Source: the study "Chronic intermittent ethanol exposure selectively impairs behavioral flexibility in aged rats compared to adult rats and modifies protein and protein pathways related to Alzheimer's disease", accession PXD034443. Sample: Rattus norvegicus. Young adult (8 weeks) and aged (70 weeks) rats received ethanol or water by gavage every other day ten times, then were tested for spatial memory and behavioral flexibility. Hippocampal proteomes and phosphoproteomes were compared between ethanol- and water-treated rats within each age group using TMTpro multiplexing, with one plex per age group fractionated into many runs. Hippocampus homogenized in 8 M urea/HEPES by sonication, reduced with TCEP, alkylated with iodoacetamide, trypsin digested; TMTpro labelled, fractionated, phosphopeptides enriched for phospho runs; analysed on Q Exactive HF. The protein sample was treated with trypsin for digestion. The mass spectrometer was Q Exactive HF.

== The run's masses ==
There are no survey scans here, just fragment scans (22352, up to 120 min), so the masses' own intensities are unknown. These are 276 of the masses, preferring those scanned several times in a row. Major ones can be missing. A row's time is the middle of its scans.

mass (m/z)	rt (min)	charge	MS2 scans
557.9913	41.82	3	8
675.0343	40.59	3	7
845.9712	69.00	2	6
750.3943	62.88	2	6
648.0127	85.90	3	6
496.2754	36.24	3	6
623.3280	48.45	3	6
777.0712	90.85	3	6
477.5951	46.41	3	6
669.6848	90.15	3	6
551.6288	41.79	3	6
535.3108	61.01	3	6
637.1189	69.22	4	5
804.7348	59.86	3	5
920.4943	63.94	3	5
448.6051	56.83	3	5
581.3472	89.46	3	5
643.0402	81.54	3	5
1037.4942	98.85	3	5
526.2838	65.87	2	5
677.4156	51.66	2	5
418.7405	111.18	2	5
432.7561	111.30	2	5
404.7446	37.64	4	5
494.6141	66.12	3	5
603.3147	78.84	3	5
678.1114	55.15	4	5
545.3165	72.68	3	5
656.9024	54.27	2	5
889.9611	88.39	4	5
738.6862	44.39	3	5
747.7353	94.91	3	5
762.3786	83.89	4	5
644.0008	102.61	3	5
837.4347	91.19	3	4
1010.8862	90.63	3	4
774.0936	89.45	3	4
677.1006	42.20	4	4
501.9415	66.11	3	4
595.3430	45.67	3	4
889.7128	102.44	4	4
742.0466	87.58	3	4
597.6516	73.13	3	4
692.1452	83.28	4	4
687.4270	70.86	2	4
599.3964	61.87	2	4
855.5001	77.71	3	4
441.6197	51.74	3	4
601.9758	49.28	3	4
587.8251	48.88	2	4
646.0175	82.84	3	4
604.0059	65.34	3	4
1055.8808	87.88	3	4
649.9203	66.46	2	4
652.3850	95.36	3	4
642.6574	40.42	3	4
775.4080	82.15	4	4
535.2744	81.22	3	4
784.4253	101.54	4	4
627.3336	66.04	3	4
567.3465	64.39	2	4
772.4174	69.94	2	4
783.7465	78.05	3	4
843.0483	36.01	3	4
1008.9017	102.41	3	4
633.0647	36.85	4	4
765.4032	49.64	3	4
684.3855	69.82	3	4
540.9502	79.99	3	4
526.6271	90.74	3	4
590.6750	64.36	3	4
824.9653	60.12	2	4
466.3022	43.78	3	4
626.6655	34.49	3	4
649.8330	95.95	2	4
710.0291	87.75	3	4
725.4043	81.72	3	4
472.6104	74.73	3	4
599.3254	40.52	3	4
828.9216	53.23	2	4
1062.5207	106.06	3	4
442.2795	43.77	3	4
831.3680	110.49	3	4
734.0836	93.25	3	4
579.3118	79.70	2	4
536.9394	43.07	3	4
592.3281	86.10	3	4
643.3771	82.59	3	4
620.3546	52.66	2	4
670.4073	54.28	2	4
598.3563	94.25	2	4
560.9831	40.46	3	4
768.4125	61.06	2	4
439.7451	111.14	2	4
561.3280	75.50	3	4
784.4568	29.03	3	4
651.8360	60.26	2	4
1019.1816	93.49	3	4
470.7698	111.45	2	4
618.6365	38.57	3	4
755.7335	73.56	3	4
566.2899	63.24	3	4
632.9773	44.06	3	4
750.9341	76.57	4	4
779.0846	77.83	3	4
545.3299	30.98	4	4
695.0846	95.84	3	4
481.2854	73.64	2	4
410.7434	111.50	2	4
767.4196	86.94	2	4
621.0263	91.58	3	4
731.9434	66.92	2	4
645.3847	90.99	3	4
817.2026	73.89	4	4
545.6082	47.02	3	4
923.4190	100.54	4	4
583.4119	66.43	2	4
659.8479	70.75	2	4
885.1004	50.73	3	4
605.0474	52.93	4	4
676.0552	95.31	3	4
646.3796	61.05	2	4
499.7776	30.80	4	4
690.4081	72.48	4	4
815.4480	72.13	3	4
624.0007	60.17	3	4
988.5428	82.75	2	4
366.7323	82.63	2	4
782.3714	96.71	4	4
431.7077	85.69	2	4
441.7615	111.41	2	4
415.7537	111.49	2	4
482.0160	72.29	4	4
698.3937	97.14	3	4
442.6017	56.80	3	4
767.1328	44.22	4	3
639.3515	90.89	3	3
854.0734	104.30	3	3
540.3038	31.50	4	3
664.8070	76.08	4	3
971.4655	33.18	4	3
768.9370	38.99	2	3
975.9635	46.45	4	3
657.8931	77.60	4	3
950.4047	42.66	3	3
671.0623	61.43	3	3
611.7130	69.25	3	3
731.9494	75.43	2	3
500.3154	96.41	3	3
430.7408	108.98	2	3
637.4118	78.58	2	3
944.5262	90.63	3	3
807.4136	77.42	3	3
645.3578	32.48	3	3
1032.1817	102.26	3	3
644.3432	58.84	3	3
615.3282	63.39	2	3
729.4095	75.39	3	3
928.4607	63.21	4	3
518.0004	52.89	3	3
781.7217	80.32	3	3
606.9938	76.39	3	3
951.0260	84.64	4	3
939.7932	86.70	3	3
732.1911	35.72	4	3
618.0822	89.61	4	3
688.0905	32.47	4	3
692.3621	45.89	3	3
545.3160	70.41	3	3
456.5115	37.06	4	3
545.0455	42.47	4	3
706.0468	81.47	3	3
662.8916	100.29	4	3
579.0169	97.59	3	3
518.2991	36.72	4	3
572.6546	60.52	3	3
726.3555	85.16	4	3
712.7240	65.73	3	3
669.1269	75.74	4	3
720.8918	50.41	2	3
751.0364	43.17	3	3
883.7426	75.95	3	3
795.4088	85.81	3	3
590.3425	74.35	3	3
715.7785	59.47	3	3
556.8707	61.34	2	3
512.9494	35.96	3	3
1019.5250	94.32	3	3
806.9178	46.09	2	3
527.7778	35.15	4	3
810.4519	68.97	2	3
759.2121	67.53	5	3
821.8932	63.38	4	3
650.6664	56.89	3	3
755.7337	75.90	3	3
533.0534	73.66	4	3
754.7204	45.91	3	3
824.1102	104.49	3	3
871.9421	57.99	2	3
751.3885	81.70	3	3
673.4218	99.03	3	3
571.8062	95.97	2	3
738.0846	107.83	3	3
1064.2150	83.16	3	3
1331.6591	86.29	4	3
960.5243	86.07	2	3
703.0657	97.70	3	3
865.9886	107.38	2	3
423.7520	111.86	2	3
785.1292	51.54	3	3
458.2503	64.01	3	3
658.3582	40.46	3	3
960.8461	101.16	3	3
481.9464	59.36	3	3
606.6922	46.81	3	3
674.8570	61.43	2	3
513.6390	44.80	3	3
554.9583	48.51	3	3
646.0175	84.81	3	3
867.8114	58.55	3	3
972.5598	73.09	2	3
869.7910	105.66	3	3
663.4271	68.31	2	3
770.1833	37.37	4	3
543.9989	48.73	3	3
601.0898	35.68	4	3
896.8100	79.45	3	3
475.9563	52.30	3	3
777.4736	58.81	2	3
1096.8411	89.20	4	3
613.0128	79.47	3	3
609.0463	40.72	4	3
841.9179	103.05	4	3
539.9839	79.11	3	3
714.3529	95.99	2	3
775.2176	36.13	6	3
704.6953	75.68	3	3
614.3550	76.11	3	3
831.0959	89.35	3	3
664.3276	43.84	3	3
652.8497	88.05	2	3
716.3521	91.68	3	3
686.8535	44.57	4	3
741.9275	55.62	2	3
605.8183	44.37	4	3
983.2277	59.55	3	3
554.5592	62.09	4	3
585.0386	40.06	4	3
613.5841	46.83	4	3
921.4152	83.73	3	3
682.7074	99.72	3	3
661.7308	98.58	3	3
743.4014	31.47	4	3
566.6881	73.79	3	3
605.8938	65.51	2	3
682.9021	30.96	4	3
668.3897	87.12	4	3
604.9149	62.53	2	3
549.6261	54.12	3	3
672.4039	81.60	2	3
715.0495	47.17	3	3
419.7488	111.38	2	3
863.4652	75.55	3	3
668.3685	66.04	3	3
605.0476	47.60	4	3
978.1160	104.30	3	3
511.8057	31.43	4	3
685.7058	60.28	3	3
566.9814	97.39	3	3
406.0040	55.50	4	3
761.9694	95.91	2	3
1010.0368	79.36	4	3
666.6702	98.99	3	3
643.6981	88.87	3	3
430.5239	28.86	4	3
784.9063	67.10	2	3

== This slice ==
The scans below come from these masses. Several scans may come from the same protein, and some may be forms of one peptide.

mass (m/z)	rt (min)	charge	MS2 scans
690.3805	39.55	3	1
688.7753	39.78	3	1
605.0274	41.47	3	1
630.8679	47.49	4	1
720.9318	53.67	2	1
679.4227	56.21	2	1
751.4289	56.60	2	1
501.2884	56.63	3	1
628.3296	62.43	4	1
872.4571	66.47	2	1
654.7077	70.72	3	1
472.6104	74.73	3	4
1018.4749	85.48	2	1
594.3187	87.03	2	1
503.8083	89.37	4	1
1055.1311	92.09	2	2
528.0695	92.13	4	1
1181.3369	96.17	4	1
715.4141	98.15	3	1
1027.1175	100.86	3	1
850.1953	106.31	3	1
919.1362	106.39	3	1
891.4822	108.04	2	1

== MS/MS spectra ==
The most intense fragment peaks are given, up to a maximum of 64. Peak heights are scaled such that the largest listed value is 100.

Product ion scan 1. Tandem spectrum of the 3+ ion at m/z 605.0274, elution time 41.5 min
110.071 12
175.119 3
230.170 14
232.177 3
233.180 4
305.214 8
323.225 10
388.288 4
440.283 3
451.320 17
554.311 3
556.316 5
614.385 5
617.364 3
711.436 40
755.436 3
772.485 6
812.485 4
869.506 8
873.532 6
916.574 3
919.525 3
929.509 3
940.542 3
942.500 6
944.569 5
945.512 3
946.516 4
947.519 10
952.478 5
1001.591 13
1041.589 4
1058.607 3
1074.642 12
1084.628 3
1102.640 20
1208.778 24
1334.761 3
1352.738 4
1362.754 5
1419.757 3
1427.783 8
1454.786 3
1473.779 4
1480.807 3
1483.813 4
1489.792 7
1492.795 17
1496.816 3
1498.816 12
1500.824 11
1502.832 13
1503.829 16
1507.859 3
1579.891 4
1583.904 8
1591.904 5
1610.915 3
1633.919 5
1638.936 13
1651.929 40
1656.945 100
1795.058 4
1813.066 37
Assignments: -
Leading candidate: no peptide assigned

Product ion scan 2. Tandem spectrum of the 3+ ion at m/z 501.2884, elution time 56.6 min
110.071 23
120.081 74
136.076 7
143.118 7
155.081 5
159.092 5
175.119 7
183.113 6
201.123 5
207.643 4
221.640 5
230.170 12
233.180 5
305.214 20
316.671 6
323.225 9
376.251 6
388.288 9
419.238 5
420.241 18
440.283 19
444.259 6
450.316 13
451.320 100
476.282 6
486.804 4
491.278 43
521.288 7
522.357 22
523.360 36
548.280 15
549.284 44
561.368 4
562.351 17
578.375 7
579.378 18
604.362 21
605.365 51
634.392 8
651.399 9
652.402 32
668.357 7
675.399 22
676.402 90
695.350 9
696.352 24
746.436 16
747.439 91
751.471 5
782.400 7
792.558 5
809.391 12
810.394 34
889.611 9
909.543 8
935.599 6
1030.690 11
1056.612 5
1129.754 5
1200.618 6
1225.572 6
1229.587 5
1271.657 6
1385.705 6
Assignments:
imm(F) 120.081
cleaved tag 305.214
b1 420.241
y1 451.320
a2 521.288
b2 549.284
y2-H2O 561.368
y2-NH3 562.351
y2 579.378
a3 668.357
b3 696.352
a4 782.400
b4 810.394
Leading candidate: [+304.2071]-DEFNLQK[+304.2071], secure, 99%
From: ER membrane protein complex subunit 1 (Emc1, A0A8I5ZYA8)

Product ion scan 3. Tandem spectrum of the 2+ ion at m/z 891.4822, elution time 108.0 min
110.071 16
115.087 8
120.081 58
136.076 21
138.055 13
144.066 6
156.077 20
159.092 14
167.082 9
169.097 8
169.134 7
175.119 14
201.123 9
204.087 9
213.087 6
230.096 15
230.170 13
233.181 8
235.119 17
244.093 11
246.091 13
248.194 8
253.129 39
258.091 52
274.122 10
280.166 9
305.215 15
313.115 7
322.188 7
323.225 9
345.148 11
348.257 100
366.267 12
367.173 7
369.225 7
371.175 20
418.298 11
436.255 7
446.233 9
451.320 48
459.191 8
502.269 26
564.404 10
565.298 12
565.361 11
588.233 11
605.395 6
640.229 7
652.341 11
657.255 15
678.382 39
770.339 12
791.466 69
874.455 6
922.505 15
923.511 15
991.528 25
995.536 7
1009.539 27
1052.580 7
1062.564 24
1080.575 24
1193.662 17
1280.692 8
Assignments:
cleaved tag 305.215
internal PC[+57.0215]L 371.175
b1 436.255
y4 502.269
b2 565.298
b3 678.382
b4 791.466
b5 922.505
b5 M+1 923.511
b6-H2O 991.528
b6 1009.539
a7 1052.580
b7-H2O 1062.564
b7 1080.575
b8 1193.662
b9 1280.692
Leading candidate: [+304.2071]-MELLMSALSPC[+57.0215]LL, secure, 99%
From: Mediator of RNA polymerase II transcription subunit 17 (Med17, D4ABU0)

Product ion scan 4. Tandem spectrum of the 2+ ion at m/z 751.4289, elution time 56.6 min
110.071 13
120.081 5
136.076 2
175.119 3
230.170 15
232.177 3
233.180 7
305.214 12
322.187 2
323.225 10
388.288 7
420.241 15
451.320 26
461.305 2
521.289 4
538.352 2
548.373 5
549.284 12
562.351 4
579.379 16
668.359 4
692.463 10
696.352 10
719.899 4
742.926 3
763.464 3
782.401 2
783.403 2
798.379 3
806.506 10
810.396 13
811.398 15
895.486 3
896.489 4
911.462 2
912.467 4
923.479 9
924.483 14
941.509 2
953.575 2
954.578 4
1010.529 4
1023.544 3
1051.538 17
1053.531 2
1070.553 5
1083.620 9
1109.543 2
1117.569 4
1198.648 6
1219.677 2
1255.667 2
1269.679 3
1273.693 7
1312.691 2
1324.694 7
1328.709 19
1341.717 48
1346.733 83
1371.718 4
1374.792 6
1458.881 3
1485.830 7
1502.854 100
The same neutral mass as scan 2, in a different charge state and at about the same time. Recurring here: scan 2's b1, b2, b3, b4, y1 and y2.
Assignments:
imm(F) 120.081
cleaved tag 305.214
b1 420.241
y1 451.320
a2 521.289
b2 549.284
y2-NH3 562.351
y2 579.379
a3 668.359
y3 692.463
b3 696.352
a4 782.401
y4 806.506
b4 810.396
a5 895.486
b5 923.479
y5 953.575
a6 1023.544
b6 1051.538
Leading candidate: [+304.2071]-DEFNLQK[+304.2071], secure, 99%
From: ER membrane protein complex subunit 1 (Emc1, A0A8I5ZYA8)

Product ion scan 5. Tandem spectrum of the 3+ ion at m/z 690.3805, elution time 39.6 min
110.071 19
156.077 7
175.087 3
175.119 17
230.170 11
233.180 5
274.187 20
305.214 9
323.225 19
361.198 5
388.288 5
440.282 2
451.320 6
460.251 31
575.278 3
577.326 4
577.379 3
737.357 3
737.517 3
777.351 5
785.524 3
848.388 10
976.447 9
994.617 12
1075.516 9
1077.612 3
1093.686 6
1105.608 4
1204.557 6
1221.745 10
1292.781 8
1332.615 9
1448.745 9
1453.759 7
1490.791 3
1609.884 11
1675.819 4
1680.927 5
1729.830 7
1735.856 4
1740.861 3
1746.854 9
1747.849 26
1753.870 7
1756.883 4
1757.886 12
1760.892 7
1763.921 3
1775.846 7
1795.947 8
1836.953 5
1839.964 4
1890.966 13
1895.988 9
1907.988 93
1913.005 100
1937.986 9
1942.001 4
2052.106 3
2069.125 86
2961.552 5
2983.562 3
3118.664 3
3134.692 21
Assignments:
y1 175.119
y2 274.187
cleaved tag 305.214
y4 460.251
y5 575.278
b1 737.517
y6 777.351
y7 848.388
y8 976.447
b3 994.617
y9 1075.516
b4 1093.686
y10 1204.557
b5 1221.745
b6 1292.781
y11 1332.615
b8 1609.884
b10 1795.947
precursor 2069.125
Leading candidate: [+304.2071]-K[+304.2071]QEVQAW[+15.9949]DGEVR, probable, 90%
From: Ubiquitin carboxyl-terminal hydrolase (Usp5, A6ILL7)

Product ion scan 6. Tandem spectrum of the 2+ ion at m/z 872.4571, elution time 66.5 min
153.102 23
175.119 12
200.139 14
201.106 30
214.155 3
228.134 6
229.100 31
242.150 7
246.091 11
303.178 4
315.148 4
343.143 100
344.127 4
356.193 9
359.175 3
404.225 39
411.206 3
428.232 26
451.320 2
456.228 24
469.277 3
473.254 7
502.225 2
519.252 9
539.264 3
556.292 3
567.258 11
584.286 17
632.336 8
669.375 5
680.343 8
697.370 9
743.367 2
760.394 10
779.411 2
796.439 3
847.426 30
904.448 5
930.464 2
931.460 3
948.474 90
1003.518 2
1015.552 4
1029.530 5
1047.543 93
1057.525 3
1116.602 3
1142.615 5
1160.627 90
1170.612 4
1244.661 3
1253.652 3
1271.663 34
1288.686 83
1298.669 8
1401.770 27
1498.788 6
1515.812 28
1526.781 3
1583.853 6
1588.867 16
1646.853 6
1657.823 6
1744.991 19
Assignments: -
Leading candidate: unknown

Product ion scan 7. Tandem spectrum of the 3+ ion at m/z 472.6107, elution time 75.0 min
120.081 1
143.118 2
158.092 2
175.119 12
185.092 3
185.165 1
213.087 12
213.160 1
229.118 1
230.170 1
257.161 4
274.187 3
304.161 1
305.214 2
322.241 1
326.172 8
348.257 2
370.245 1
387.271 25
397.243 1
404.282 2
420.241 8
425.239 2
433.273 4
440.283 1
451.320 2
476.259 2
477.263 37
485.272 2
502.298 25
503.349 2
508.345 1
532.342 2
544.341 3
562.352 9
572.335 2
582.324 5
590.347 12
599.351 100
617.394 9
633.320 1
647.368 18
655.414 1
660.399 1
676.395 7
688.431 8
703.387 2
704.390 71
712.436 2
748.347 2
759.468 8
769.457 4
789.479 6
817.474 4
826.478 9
Assignments:
y1-NH3 158.092
y1 175.119
internal PD-CO 185.092
internal IV-CO 185.165
internal PD 213.087
internal IV 213.160
internal DI 229.118
y2-NH3 257.161
y2 274.187
cleaved tag 305.214
internal LPD 326.172
y3-NH3 370.245
y3 387.271
b1 420.241
internal PDIV 425.239
b2 477.263
y4-NH3 485.272
y4 502.298
a3 562.352
b3-H2O 572.335
y5-NH3 582.324
b3 590.347
y5 599.351
b4 647.368
a5 676.395
b5 704.390
y6 712.436
y7 769.457
a6 789.479
b6 817.474
y8 826.478
Leading candidate: [+304.2071]-DGLGGLPDIVR, secure, 99%
From: Ubiquitin carboxyl-terminal hydrolase (Usp5, A6ILL7)

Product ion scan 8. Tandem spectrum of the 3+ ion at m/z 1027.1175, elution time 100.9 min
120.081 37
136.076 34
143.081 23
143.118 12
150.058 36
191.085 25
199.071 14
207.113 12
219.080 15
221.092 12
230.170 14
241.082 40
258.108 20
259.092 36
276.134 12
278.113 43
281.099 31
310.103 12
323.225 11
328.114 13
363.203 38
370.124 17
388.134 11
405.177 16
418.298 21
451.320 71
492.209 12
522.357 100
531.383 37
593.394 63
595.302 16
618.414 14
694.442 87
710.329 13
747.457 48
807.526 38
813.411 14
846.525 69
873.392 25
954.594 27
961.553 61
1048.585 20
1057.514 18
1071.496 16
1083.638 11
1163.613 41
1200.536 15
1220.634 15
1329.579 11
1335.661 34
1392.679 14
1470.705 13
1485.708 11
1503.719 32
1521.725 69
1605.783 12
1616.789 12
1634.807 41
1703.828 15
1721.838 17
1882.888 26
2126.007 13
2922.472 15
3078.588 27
Assignments:
imm(F) 120.081
imm(Y) 136.076
y1 150.058
b2 221.092
b3 278.113
y2 281.099
b17 1882.888
Leading candidate: YGGITSFENTAIEVDREIAEEEEESMM, uncertain, 60%
From: Sodium-dependent proline transporter (Slc6a7, P28573), if the peptide is right

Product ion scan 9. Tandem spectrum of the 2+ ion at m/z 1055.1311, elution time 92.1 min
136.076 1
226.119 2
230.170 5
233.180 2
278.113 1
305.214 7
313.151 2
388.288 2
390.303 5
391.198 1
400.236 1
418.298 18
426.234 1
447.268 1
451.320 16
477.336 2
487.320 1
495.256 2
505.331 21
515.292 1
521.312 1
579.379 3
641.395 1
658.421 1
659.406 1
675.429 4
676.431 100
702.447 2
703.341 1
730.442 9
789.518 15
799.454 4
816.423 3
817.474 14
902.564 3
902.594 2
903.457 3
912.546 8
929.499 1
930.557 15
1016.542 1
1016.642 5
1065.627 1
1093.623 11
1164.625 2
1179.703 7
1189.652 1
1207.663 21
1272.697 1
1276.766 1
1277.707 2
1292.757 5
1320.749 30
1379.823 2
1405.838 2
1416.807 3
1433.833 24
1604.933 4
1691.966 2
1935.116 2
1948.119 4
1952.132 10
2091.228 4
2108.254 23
Assignments:
imm(Y) 136.076
internal PQ 226.119
internal YN 278.113
cleaved tag 305.214
internal SPQ 313.151
a1 390.303
internal IYN 391.198
b1 418.298
internal PQSI 426.234
y1 451.320
a2 477.336
b2-H2O 487.320
b2 505.331
y2 579.379
y3-H2O 658.421
y3-NH3 659.406
y3 676.431
a4 702.447
internal PQSIYN 703.341
b4 730.442
y4 789.518
b5 817.474
a6 902.564
y5 902.594
b6-H2O 912.546
b6 930.557
y6 1016.642
a7 1065.627
b7 1093.623
y7 1179.703
b8-H2O 1189.652
b8 1207.663
a9 1292.757
b9 1320.749
y9 1379.823
a10 1405.838
b10-NH3 1416.807
b10 1433.833
y11 1604.933
y12 1691.966
Leading candidate: [+304.2071]-LSPQSIYNLLPQK[+304.2071], secure, 99%
From: Alpha-1-macroglobulin (A1m, Q63041)

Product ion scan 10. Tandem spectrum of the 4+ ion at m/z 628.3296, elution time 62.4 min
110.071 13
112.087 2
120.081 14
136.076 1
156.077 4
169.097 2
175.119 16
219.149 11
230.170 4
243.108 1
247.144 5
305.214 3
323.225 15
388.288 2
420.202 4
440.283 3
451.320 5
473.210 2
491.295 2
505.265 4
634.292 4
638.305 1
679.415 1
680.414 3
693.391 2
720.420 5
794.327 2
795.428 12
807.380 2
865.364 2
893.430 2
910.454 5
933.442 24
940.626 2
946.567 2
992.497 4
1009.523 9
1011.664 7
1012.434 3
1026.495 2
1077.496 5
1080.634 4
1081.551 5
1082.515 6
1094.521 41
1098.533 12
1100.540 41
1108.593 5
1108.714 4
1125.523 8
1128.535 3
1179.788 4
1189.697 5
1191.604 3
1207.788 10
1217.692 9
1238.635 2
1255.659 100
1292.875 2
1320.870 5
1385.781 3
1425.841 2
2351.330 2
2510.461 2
Assignments: -
Leading candidate: none found

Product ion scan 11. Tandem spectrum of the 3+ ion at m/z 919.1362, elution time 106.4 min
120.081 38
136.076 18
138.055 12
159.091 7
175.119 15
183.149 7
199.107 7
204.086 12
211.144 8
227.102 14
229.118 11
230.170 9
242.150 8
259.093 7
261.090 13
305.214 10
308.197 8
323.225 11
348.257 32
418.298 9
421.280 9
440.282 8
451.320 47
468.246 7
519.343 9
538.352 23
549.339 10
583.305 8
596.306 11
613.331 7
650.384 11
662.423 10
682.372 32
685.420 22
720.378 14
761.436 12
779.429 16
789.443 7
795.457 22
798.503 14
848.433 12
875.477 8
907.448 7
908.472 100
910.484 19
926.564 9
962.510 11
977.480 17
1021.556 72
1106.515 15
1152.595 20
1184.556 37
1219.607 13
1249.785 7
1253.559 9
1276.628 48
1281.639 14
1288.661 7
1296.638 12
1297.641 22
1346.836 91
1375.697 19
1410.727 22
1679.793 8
Assignments:
imm(F) 120.081
y1 175.119
cleaved tag 305.214
b2 519.343
b3 650.384
y6 720.378
b4 779.429
y7 848.433
b5 908.472
y8 977.480
b6 1021.556
y9 1106.515
b7 1152.595
y10 1219.607
y11 1276.628
b8 1281.639
y12 1375.697
Leading candidate: [+304.2071]-TIMEEIMEVVGLEEQGQNFVR, secure, 98%
From: Microfibrillar-associated protein 3-like (Mfap3l, Q6AYP2)
Another precursor seems to contribute: [+304.2071]-DYVLDC[+57.0215]NILPPLLQLFSK[+304.2071] (3+, m/z 919.52): y1 451.320, y2 538.352, b2 583.305, b3 682.372, y3 685.420, b4 795.457, y4 798.503, b5 910.484, y5 926.564, b7 1184.556, y8 1249.785, b8 1297.641, y9 1346.836, b9 1410.727

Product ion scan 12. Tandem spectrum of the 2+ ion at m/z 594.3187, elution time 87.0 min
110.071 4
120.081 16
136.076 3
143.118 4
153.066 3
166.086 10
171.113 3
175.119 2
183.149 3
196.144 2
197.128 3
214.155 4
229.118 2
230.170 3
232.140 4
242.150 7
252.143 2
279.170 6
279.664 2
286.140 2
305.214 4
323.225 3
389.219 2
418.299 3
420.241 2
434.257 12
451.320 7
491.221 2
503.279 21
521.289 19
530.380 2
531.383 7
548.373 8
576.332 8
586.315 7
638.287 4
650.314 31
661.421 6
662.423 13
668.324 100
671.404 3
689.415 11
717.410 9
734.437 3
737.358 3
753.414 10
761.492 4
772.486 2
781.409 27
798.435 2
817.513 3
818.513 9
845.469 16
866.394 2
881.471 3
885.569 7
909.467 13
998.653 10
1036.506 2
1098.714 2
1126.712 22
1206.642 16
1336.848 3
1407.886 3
Assignments:
imm(F) 120.081
y1 166.086
internal IQ-CO 214.155
internal IQ 242.150
y2 279.170
cleaved tag 305.214
y3-H2O 389.219
b1 434.257
b2-H2O 503.279
b2 521.289
b3-H2O 650.314
b3 668.324
b4-CH4SO 717.410
y6-NH3 737.358
a4 753.414
b4 781.409
b5-CH4SO 845.469
a5 881.471
b5 909.467
Leading candidate: [+304.2071]-ESM[+15.9949]IQLF, secure, 99%
From: Adenylosuccinate synthetase isozyme 2 (Adss2, A6JGD7)

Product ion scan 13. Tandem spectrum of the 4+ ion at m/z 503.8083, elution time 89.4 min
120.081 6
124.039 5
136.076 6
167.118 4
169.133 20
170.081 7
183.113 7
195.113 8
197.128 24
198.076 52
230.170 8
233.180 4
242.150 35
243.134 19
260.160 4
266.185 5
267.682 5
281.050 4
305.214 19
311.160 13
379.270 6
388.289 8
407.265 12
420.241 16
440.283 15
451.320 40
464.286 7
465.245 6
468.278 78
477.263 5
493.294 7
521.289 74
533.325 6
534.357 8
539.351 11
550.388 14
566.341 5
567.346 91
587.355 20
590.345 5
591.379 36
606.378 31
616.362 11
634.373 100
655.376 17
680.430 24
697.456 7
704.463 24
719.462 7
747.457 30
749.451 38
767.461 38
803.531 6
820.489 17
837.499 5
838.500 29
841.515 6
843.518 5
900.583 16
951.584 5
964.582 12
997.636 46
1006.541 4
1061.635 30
Assignments:
imm(Y) 136.076
cleaved tag 305.214
internal IPPV 407.265
a1 440.283
y1 451.320
internal PPVLG 464.286
b1 468.278
y2-CH4SO 534.357
a2 539.351
b2 567.346
y3-CH4SO 591.379
y3 655.376
b3 680.430
y4-CH4SO 704.463
b4-H2O 749.451
b4 767.461
y5-CH4SO 803.531
b5-H2O 820.489
b5 838.500
y6-CH4SO 900.583
b6 951.584
y6 964.582
y7-CH4SO 997.636
y7 1061.635
Leading candidate: [+304.2071]-YVISAIPPVLGM[+15.9949]K[+304.2071], secure, 99%
From: Amine oxidase [flavin-containing] B (Maob, P19643)

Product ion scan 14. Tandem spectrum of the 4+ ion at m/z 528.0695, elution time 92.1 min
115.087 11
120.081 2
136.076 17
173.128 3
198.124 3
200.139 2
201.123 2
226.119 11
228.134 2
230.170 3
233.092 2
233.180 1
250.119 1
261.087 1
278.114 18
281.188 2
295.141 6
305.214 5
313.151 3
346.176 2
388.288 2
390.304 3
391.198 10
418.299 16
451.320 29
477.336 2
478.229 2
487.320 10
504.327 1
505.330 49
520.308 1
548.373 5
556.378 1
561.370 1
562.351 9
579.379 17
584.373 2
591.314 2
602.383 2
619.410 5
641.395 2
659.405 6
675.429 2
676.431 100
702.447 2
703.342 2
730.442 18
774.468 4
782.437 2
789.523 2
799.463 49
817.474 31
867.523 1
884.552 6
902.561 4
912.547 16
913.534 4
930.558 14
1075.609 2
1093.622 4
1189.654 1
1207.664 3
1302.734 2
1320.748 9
Same neutral mass as scan 9, at another charge and at about the same time. Shared peaks include that scan's b5, b6, b7, b8, b9, y1, y2 and y3.
Assignments:
imm(Y) 136.076
internal SI-CO 173.128
internal PQ-CO 198.124
internal NL-CO 200.139
internal SI 201.123
internal PQ 226.119
internal NL 228.134
internal YN-CO 250.119
internal YN 278.114
internal SPQ-H2O 295.141
cleaved tag 305.214
internal SPQ 313.151
a1 390.304
internal IYN 391.198
b1 418.299
y1 451.320
a2 477.336
internal SIYN 478.229
b2-H2O 487.320
b2 505.330
y2-H2O 561.370
y2-NH3 562.351
y2 579.379
b3-H2O 584.373
b3 602.383
y3-NH3 659.405
y3 676.431
a4 702.447
internal PQSIYN 703.342
b4 730.442
b5-H2O 799.463
b5 817.474
a6 902.561
b6-H2O 912.547
b6-NH3 913.534
b6 930.558
b7-H2O 1075.609
b7 1093.622
b8-H2O 1189.654
b8 1207.664
b9-H2O 1302.734
b9 1320.748
Leading candidate: [+304.2071]-LSPQSIYNLLPQK[+304.2071], secure, 99%
From: Alpha-1-macroglobulin (A1m, Q63041)

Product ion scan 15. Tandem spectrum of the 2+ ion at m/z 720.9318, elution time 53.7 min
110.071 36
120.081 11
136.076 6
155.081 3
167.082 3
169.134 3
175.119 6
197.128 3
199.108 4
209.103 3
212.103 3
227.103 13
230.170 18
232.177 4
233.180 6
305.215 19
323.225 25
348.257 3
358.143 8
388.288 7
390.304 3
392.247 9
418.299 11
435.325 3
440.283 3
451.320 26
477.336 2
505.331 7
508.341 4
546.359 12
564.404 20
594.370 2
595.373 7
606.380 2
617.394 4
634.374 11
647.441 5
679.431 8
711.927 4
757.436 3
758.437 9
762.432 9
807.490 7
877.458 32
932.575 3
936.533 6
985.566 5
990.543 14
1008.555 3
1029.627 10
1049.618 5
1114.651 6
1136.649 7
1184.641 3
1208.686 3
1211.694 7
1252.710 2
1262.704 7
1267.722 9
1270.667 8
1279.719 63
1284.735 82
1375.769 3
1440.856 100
Assignments:
cleaved tag 305.215
b1 392.247
y1 451.320
a2 477.336
b2 505.331
y2 564.404
a3 606.380
b3 634.374
y3 679.431
precursor-H2O(2+) 711.927
b4 762.432
y4 807.490
b5 877.458
y5 936.533
b6 990.543
y6 1049.618
precursor 1440.856
Leading candidate: [+304.2071]-SLEQDLK[+304.2071], secure, 99%
From: MTCL family member 3 (Mtcl3, A0ABK0L8H3)

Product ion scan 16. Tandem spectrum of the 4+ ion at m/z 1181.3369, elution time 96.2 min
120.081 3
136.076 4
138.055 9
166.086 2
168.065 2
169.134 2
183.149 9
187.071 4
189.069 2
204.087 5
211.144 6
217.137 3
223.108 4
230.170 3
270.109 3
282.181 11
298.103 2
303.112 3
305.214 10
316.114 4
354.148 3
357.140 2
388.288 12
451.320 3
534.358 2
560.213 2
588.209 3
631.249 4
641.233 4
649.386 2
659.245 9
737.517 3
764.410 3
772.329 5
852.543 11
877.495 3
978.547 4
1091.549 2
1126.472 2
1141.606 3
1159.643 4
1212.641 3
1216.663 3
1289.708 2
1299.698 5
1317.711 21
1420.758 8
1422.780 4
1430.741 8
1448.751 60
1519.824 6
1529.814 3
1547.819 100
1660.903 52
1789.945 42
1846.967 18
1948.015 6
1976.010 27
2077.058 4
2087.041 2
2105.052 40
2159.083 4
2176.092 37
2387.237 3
Assignments:
imm(F) 120.081
imm(Y) 136.076
y1 166.086
internal PI-CO 183.149
internal EG 187.071
internal MG 189.069
internal PI 211.144
y2 223.108
internal PDG 270.109
internal API 282.181
internal EGE-H2O 298.103
internal C[+57.0215]AA 303.112
cleaved tag 305.214
internal EGE 316.114
y3 354.148
internal PDGS 357.140
internal TK[+304.2071] 534.358
internal PDGSC[+57.0215]A 588.209
internal DTK[+304.2071] 649.386
b1 737.517
internal DDTK[+304.2071] 764.410
b2 852.543
b4 1159.643
b5 1216.663
a6 1289.708
b6-H2O 1299.698
b6 1317.711
a7 1420.758
b7-H2O 1430.741
b7 1448.751
a8 1519.824
b8-H2O 1529.814
b8 1547.819
b9 1660.903
b10 1789.945
b11 1846.967
a12 1948.015
b12 1976.010
a13 2077.058
b13-H2O 2087.041
b13 2105.052
b14 2176.092
Leading candidate: [+304.2071]-K[+304.2071]DFC[+57.0215]GTMVIEGEEAPIAYTLDDTK[+304.2071]PDGSC[+57.0215]AAIMGF, probable, 90%
From: Amine oxidase [flavin-containing] B (Maob, P19643)

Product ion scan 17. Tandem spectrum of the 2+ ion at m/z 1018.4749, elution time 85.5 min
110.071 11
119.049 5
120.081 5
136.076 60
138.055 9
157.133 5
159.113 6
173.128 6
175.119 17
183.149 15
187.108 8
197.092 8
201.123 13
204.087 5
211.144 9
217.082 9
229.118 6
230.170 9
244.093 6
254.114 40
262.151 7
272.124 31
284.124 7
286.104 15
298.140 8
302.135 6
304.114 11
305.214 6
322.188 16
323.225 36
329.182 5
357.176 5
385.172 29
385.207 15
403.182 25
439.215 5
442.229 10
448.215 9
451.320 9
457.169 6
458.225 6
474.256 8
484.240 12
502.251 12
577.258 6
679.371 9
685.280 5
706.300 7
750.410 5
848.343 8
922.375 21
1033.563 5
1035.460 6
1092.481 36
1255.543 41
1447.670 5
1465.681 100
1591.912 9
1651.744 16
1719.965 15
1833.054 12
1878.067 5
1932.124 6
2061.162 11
Assignments:
imm(Y) 136.076
internal LS-CO 173.128
y1 175.119
internal PI-CO 183.149
a2 187.108
b2-H2O 197.092
internal LS 201.123
internal PI 211.144
internal SE 217.082
b3-H2O 254.114
y2 262.151
b3 272.124
internal GEP 284.124
internal TGLG 329.182
internal GLGE 357.176
b4 385.207
b5 442.229
y4 448.215
y5 577.258
y6 706.300
y8 922.375
y9 1035.460
y10 1092.481
y11 1255.543
y13-H2O 1447.670
y13 1465.681
y15 1651.744
Leading candidate: [+42.0106]-ATGLGEPIYGLSEEEGESR, secure, 99%
From: E3 ubiquitin-protein ligase (Nedd4l, A0A8I6GL04)

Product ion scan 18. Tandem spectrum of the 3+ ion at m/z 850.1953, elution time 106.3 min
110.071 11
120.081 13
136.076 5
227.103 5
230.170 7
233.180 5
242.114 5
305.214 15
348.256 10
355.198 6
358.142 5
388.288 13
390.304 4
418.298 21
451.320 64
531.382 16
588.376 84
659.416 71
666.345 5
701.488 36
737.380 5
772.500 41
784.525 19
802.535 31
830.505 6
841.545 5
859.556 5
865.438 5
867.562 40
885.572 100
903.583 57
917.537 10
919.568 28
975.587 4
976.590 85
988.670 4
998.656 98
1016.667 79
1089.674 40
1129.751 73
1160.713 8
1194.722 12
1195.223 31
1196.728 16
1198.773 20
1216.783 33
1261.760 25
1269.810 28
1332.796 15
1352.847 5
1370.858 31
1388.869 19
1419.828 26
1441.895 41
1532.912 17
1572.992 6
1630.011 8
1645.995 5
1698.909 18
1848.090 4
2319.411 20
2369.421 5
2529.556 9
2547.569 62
Assignments:
imm(H) 110.071
imm(F) 120.081
cleaved tag 305.214
a1 390.304
b1 418.298
y1 451.320
b2 531.382
y2 588.376
y3 659.416
b4 701.488
y4 772.500
b5-H2O 784.525
b5 802.535
b6-H2O 885.572
b6 903.583
y5 919.568
y6 976.590
a7 988.670
b7-H2O 998.656
b7 1016.667
y7 1089.674
b8 1129.751
y8 1160.713
b9-H2O 1198.773
b9 1216.783
y9 1261.760
b10-H2O 1269.810
y10 1332.796
b11-H2O 1370.858
b11 1388.869
y11 1419.828
b12-H2O 1441.895
y12 1532.912
b13 1572.992
b14 1630.011
y13 1645.995
y15 1848.090
Leading candidate: [+304.2071]-LLGLTTILSATALGFLAHK[+304.2071], secure, 99%
From: Amine oxidase [flavin-containing] B (Maob, P19643)

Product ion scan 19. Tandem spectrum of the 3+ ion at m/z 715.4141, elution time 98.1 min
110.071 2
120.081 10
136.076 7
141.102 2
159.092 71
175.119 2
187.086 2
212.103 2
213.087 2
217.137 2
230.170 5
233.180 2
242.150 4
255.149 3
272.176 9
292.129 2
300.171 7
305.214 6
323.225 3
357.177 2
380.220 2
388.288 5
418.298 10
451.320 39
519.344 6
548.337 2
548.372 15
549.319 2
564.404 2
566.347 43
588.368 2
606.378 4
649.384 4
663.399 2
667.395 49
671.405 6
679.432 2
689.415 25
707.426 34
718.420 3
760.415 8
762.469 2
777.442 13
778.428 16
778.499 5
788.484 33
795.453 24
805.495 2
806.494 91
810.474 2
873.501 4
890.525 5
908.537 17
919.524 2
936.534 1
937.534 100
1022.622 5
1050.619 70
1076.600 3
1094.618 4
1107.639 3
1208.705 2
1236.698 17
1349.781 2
Assignments:
imm(W) 159.092
internal LQ 242.150
internal LW-CO 272.176
internal LW 300.171
cleaved tag 305.214
b1 418.298
y1 451.320
b2 519.344
y2-H2O 548.337
y2-NH3 549.319
y2 566.347
b3-H2O 588.368
b3 606.378
y3-H2O 649.384
y3 667.395
a4 679.432
b4-H2O 689.415
b4 707.426
y4-H2O 777.442
y4-NH3 778.428
a5 778.499
b5-H2O 788.484
y4 795.453
b5 806.494
y5-H2O 890.525
y5 908.537
b6-H2O 919.524
b6 937.534
a7 1022.622
b7 1050.619
y6-H2O 1076.600
y6 1094.618
a8 1208.705
b8 1236.698
b9 1349.781
Leading candidate: [+304.2071]-LTSTVMLWLQTN[+0.9840]K[+304.2071], secure, 99%
From: F-actin-capping protein subunit beta (Capzb, Q5XI32)

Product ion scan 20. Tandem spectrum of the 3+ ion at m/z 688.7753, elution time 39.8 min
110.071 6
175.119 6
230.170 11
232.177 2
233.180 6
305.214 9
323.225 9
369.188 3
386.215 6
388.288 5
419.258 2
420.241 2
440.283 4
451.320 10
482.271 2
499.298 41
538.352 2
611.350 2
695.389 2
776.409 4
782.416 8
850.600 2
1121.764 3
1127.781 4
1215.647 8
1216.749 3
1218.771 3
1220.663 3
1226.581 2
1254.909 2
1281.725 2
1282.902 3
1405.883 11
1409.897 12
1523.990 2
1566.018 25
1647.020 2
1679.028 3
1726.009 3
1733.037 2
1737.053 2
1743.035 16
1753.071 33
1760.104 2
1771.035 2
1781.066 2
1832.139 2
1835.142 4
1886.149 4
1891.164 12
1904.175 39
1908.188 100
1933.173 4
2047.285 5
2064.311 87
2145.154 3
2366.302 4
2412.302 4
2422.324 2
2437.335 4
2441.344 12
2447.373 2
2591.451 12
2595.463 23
Assignments:
y1 175.119
cleaved tag 305.214
y3-NH3 369.188
y3 386.215
y4-NH3 482.271
y4 499.298
y7 782.416
b2 850.600
a3 1254.909
b3 1282.902
b6 1566.018
y9 1647.020
precursor 2064.311
Leading candidate: [+304.2071]-LK[+304.2071]K[+304.2071]PADIPNR, secure, 99%
From: E3 ubiquitin-protein ligase (Nedd4l, A0A8I6GL04)

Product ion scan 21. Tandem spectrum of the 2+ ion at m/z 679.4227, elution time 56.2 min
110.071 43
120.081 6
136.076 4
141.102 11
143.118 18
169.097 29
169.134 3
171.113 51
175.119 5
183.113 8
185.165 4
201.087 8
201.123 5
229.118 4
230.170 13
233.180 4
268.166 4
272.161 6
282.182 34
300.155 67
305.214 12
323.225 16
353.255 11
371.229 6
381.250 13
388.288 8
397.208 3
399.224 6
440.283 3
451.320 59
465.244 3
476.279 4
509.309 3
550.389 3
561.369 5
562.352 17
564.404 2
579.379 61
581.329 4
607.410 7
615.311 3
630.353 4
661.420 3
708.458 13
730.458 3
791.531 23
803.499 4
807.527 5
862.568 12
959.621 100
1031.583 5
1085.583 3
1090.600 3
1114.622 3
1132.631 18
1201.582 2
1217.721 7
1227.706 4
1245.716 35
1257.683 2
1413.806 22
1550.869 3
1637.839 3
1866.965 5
Assignments:
internal PA-CO 141.102
a2 143.118
internal PA 169.097
b2 171.113
internal AE 201.087
internal EV-CO 201.123
internal EV 229.118
internal VPA 268.166
a3 272.161
internal PAL 282.182
b3 300.155
cleaved tag 305.214
a4 371.229
internal VPAL 381.250
internal AEVP 397.208
b4 399.224
y1 451.320
internal PALVQ 509.309
y2-H2O 561.369
y2-NH3 562.352
y2 579.379
y3-NH3 661.420
y4 791.531
y5 862.568
y6 959.621
Leading candidate: VAEVPALVQK[+304.2071], secure, 99%
From: Alpha-1-macroglobulin (A1m, Q63041)

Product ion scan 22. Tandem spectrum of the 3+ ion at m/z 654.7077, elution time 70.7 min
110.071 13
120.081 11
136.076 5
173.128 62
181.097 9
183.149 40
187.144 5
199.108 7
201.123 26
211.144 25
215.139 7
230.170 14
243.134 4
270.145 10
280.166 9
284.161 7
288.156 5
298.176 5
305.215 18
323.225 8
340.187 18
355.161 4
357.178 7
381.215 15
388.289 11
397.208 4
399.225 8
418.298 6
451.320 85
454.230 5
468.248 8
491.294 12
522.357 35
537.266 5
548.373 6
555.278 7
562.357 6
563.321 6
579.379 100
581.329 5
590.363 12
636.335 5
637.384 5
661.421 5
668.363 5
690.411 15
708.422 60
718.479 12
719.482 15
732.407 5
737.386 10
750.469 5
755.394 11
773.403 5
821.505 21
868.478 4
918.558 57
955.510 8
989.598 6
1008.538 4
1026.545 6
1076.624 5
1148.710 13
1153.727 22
Assignments:
a2 173.128
internal PT-H2O 181.097
internal PL-CO 183.149
internal TL-CO 187.144
internal PT 199.108
b2 201.123
internal PL 211.144
internal TL 215.139
internal LE 243.134
b3-H2O 270.145
internal PTV-H2O 280.166
b3 288.156
internal PTV 298.176
cleaved tag 305.215
internal PLE 340.187
b4-H2O 357.178
internal PLEG 397.208
internal PTVT 399.225
y1 451.320
b5-H2O 454.230
internal PLEGA 468.248
y2 522.357
b6-H2O 555.278
y3-NH3 562.357
y3 579.379
y4-H2O 690.411
y4 708.422
b8-H2O 755.394
b8 773.403
y5 821.505
b9-H2O 868.478
y6 918.558
b10-H2O 955.510
y7 989.598
b11-H2O 1026.545
y8 1076.624
Leading candidate: SLSSPTVTLSAPLEGAK[+304.2071], secure, 99%
From: E3 ubiquitin-protein ligase (Nedd4l, A0A8I6GL04)

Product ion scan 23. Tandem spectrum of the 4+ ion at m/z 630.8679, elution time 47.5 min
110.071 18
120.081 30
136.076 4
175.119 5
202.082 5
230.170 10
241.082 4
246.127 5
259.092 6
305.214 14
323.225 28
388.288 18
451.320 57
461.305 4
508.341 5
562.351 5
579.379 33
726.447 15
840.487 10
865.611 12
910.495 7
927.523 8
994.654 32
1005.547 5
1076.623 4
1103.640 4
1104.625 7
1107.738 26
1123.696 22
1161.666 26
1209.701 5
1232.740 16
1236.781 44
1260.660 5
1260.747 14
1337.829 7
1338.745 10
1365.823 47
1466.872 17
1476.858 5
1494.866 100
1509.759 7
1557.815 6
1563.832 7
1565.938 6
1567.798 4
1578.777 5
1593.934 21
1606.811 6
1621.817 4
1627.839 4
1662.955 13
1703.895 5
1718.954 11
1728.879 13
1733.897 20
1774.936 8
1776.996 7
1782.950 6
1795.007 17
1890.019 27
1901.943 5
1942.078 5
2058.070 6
Assignments:
imm(F) 120.081
internal SN 202.082
internal EE-H2O 241.082
internal EE 259.092
cleaved tag 305.214
y1 451.320
y2-NH3 562.351
y2 579.379
y3 726.447
y4 840.487
b2 865.611
y5-NH3 910.495
y5 927.523
b3 994.654
b4 1107.738
b5 1236.781
a6 1337.829
b6 1365.823
a7 1466.872
b7-H2O 1476.858
b7 1494.866
a8 1565.938
b8 1593.934
b9-H2O 1662.955
b10-H2O 1776.996
b10 1795.007
b11 1942.078
Leading candidate: K[+304.2071]K[+304.2071]ELEEEVSNFQK[+304.2071], secure, 98%
From: Septin-11 (Septin11, B3GNI6)

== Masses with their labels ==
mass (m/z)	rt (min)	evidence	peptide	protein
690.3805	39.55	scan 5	[+304.2071]-K[+304.2071]QEVQAW[+15.9949]DGEVR	Usp5
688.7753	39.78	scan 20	[+304.2071]-LK[+304.2071]K[+304.2071]PADIPNR	Nedd4l
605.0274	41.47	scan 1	no label	-
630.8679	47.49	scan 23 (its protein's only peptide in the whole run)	K[+304.2071]K[+304.2071]ELEEEVSNFQK[+304.2071]	Septin11 (rests on one peptide)
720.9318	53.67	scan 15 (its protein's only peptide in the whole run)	[+304.2071]-SLEQDLK[+304.2071]	Mtcl3 (rests on one peptide)
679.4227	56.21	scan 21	VAEVPALVQK[+304.2071]	A1m
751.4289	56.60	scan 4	[+304.2071]-DEFNLQK[+304.2071]	Emc1
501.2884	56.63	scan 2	[+304.2071]-DEFNLQK[+304.2071]	Emc1
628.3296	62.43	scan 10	no label	-
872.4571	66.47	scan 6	no label	-
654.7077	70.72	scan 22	SLSSPTVTLSAPLEGAK[+304.2071]	Nedd4l
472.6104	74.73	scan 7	[+304.2071]-DGLGGLPDIVR	Usp5
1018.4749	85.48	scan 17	[+42.0106]-ATGLGEPIYGLSEEEGESR	Nedd4l
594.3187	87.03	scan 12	[+304.2071]-ESM[+15.9949]IQLF	Adss2
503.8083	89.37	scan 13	[+304.2071]-YVISAIPPVLGM[+15.9949]K[+304.2071]	Maob
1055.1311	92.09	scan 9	[+304.2071]-LSPQSIYNLLPQK[+304.2071]	A1m
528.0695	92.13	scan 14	[+304.2071]-LSPQSIYNLLPQK[+304.2071]	A1m
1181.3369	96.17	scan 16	[+304.2071]-K[+304.2071]DFC[+57.0215]GTMVIEGEEAPIAYTLDDTK[+304.2071]PDGSC[+57.0215]AAIMGF	Maob
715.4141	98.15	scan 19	[+304.2071]-LTSTVMLWLQTN[+0.9840]K[+304.2071]	Capzb
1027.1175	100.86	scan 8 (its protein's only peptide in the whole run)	YGGITSFENTAIEVDREIAEEEEESMM (uncertain)	Slc6a7, if the peptide is right (rests on one peptide)
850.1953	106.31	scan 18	[+304.2071]-LLGLTTILSATALGFLAHK[+304.2071]	Maob
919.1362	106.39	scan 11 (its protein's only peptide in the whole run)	[+304.2071]-TIMEEIMEVVGLEEQGQNFVR	Mfap3l (rests on one peptide)
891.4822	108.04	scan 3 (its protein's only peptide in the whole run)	[+304.2071]-MELLMSALSPC[+57.0215]LL	Med17 (rests on one peptide)

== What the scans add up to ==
- Scans 5 and 7: 2 peptides of Ubiquitin carboxyl-terminal hydrolase (Usp5, A6ILL7). These scans cover residues 134-144 and 163-174 of its 858 residues.
- Scans 9, 14 and 21: 2 peptides of Alpha-1-macroglobulin (A1m, Q63041). These scans cover residues 612-624 and 901-910 of its 1500 residues.
- Scans 13, 16 and 18: 3 peptides of Amine oxidase [flavin-containing] B (Maob, P19643). These scans cover residues 259-271, 309-343 and 495-513 of its 520 residues.
- Scans 17, 20 and 22: 3 peptides of E3 ubiquitin-protein ligase (Nedd4l, A0A8I6GL04). These scans cover residues 2-20, 402-418 and 564-573 of its 931 residues.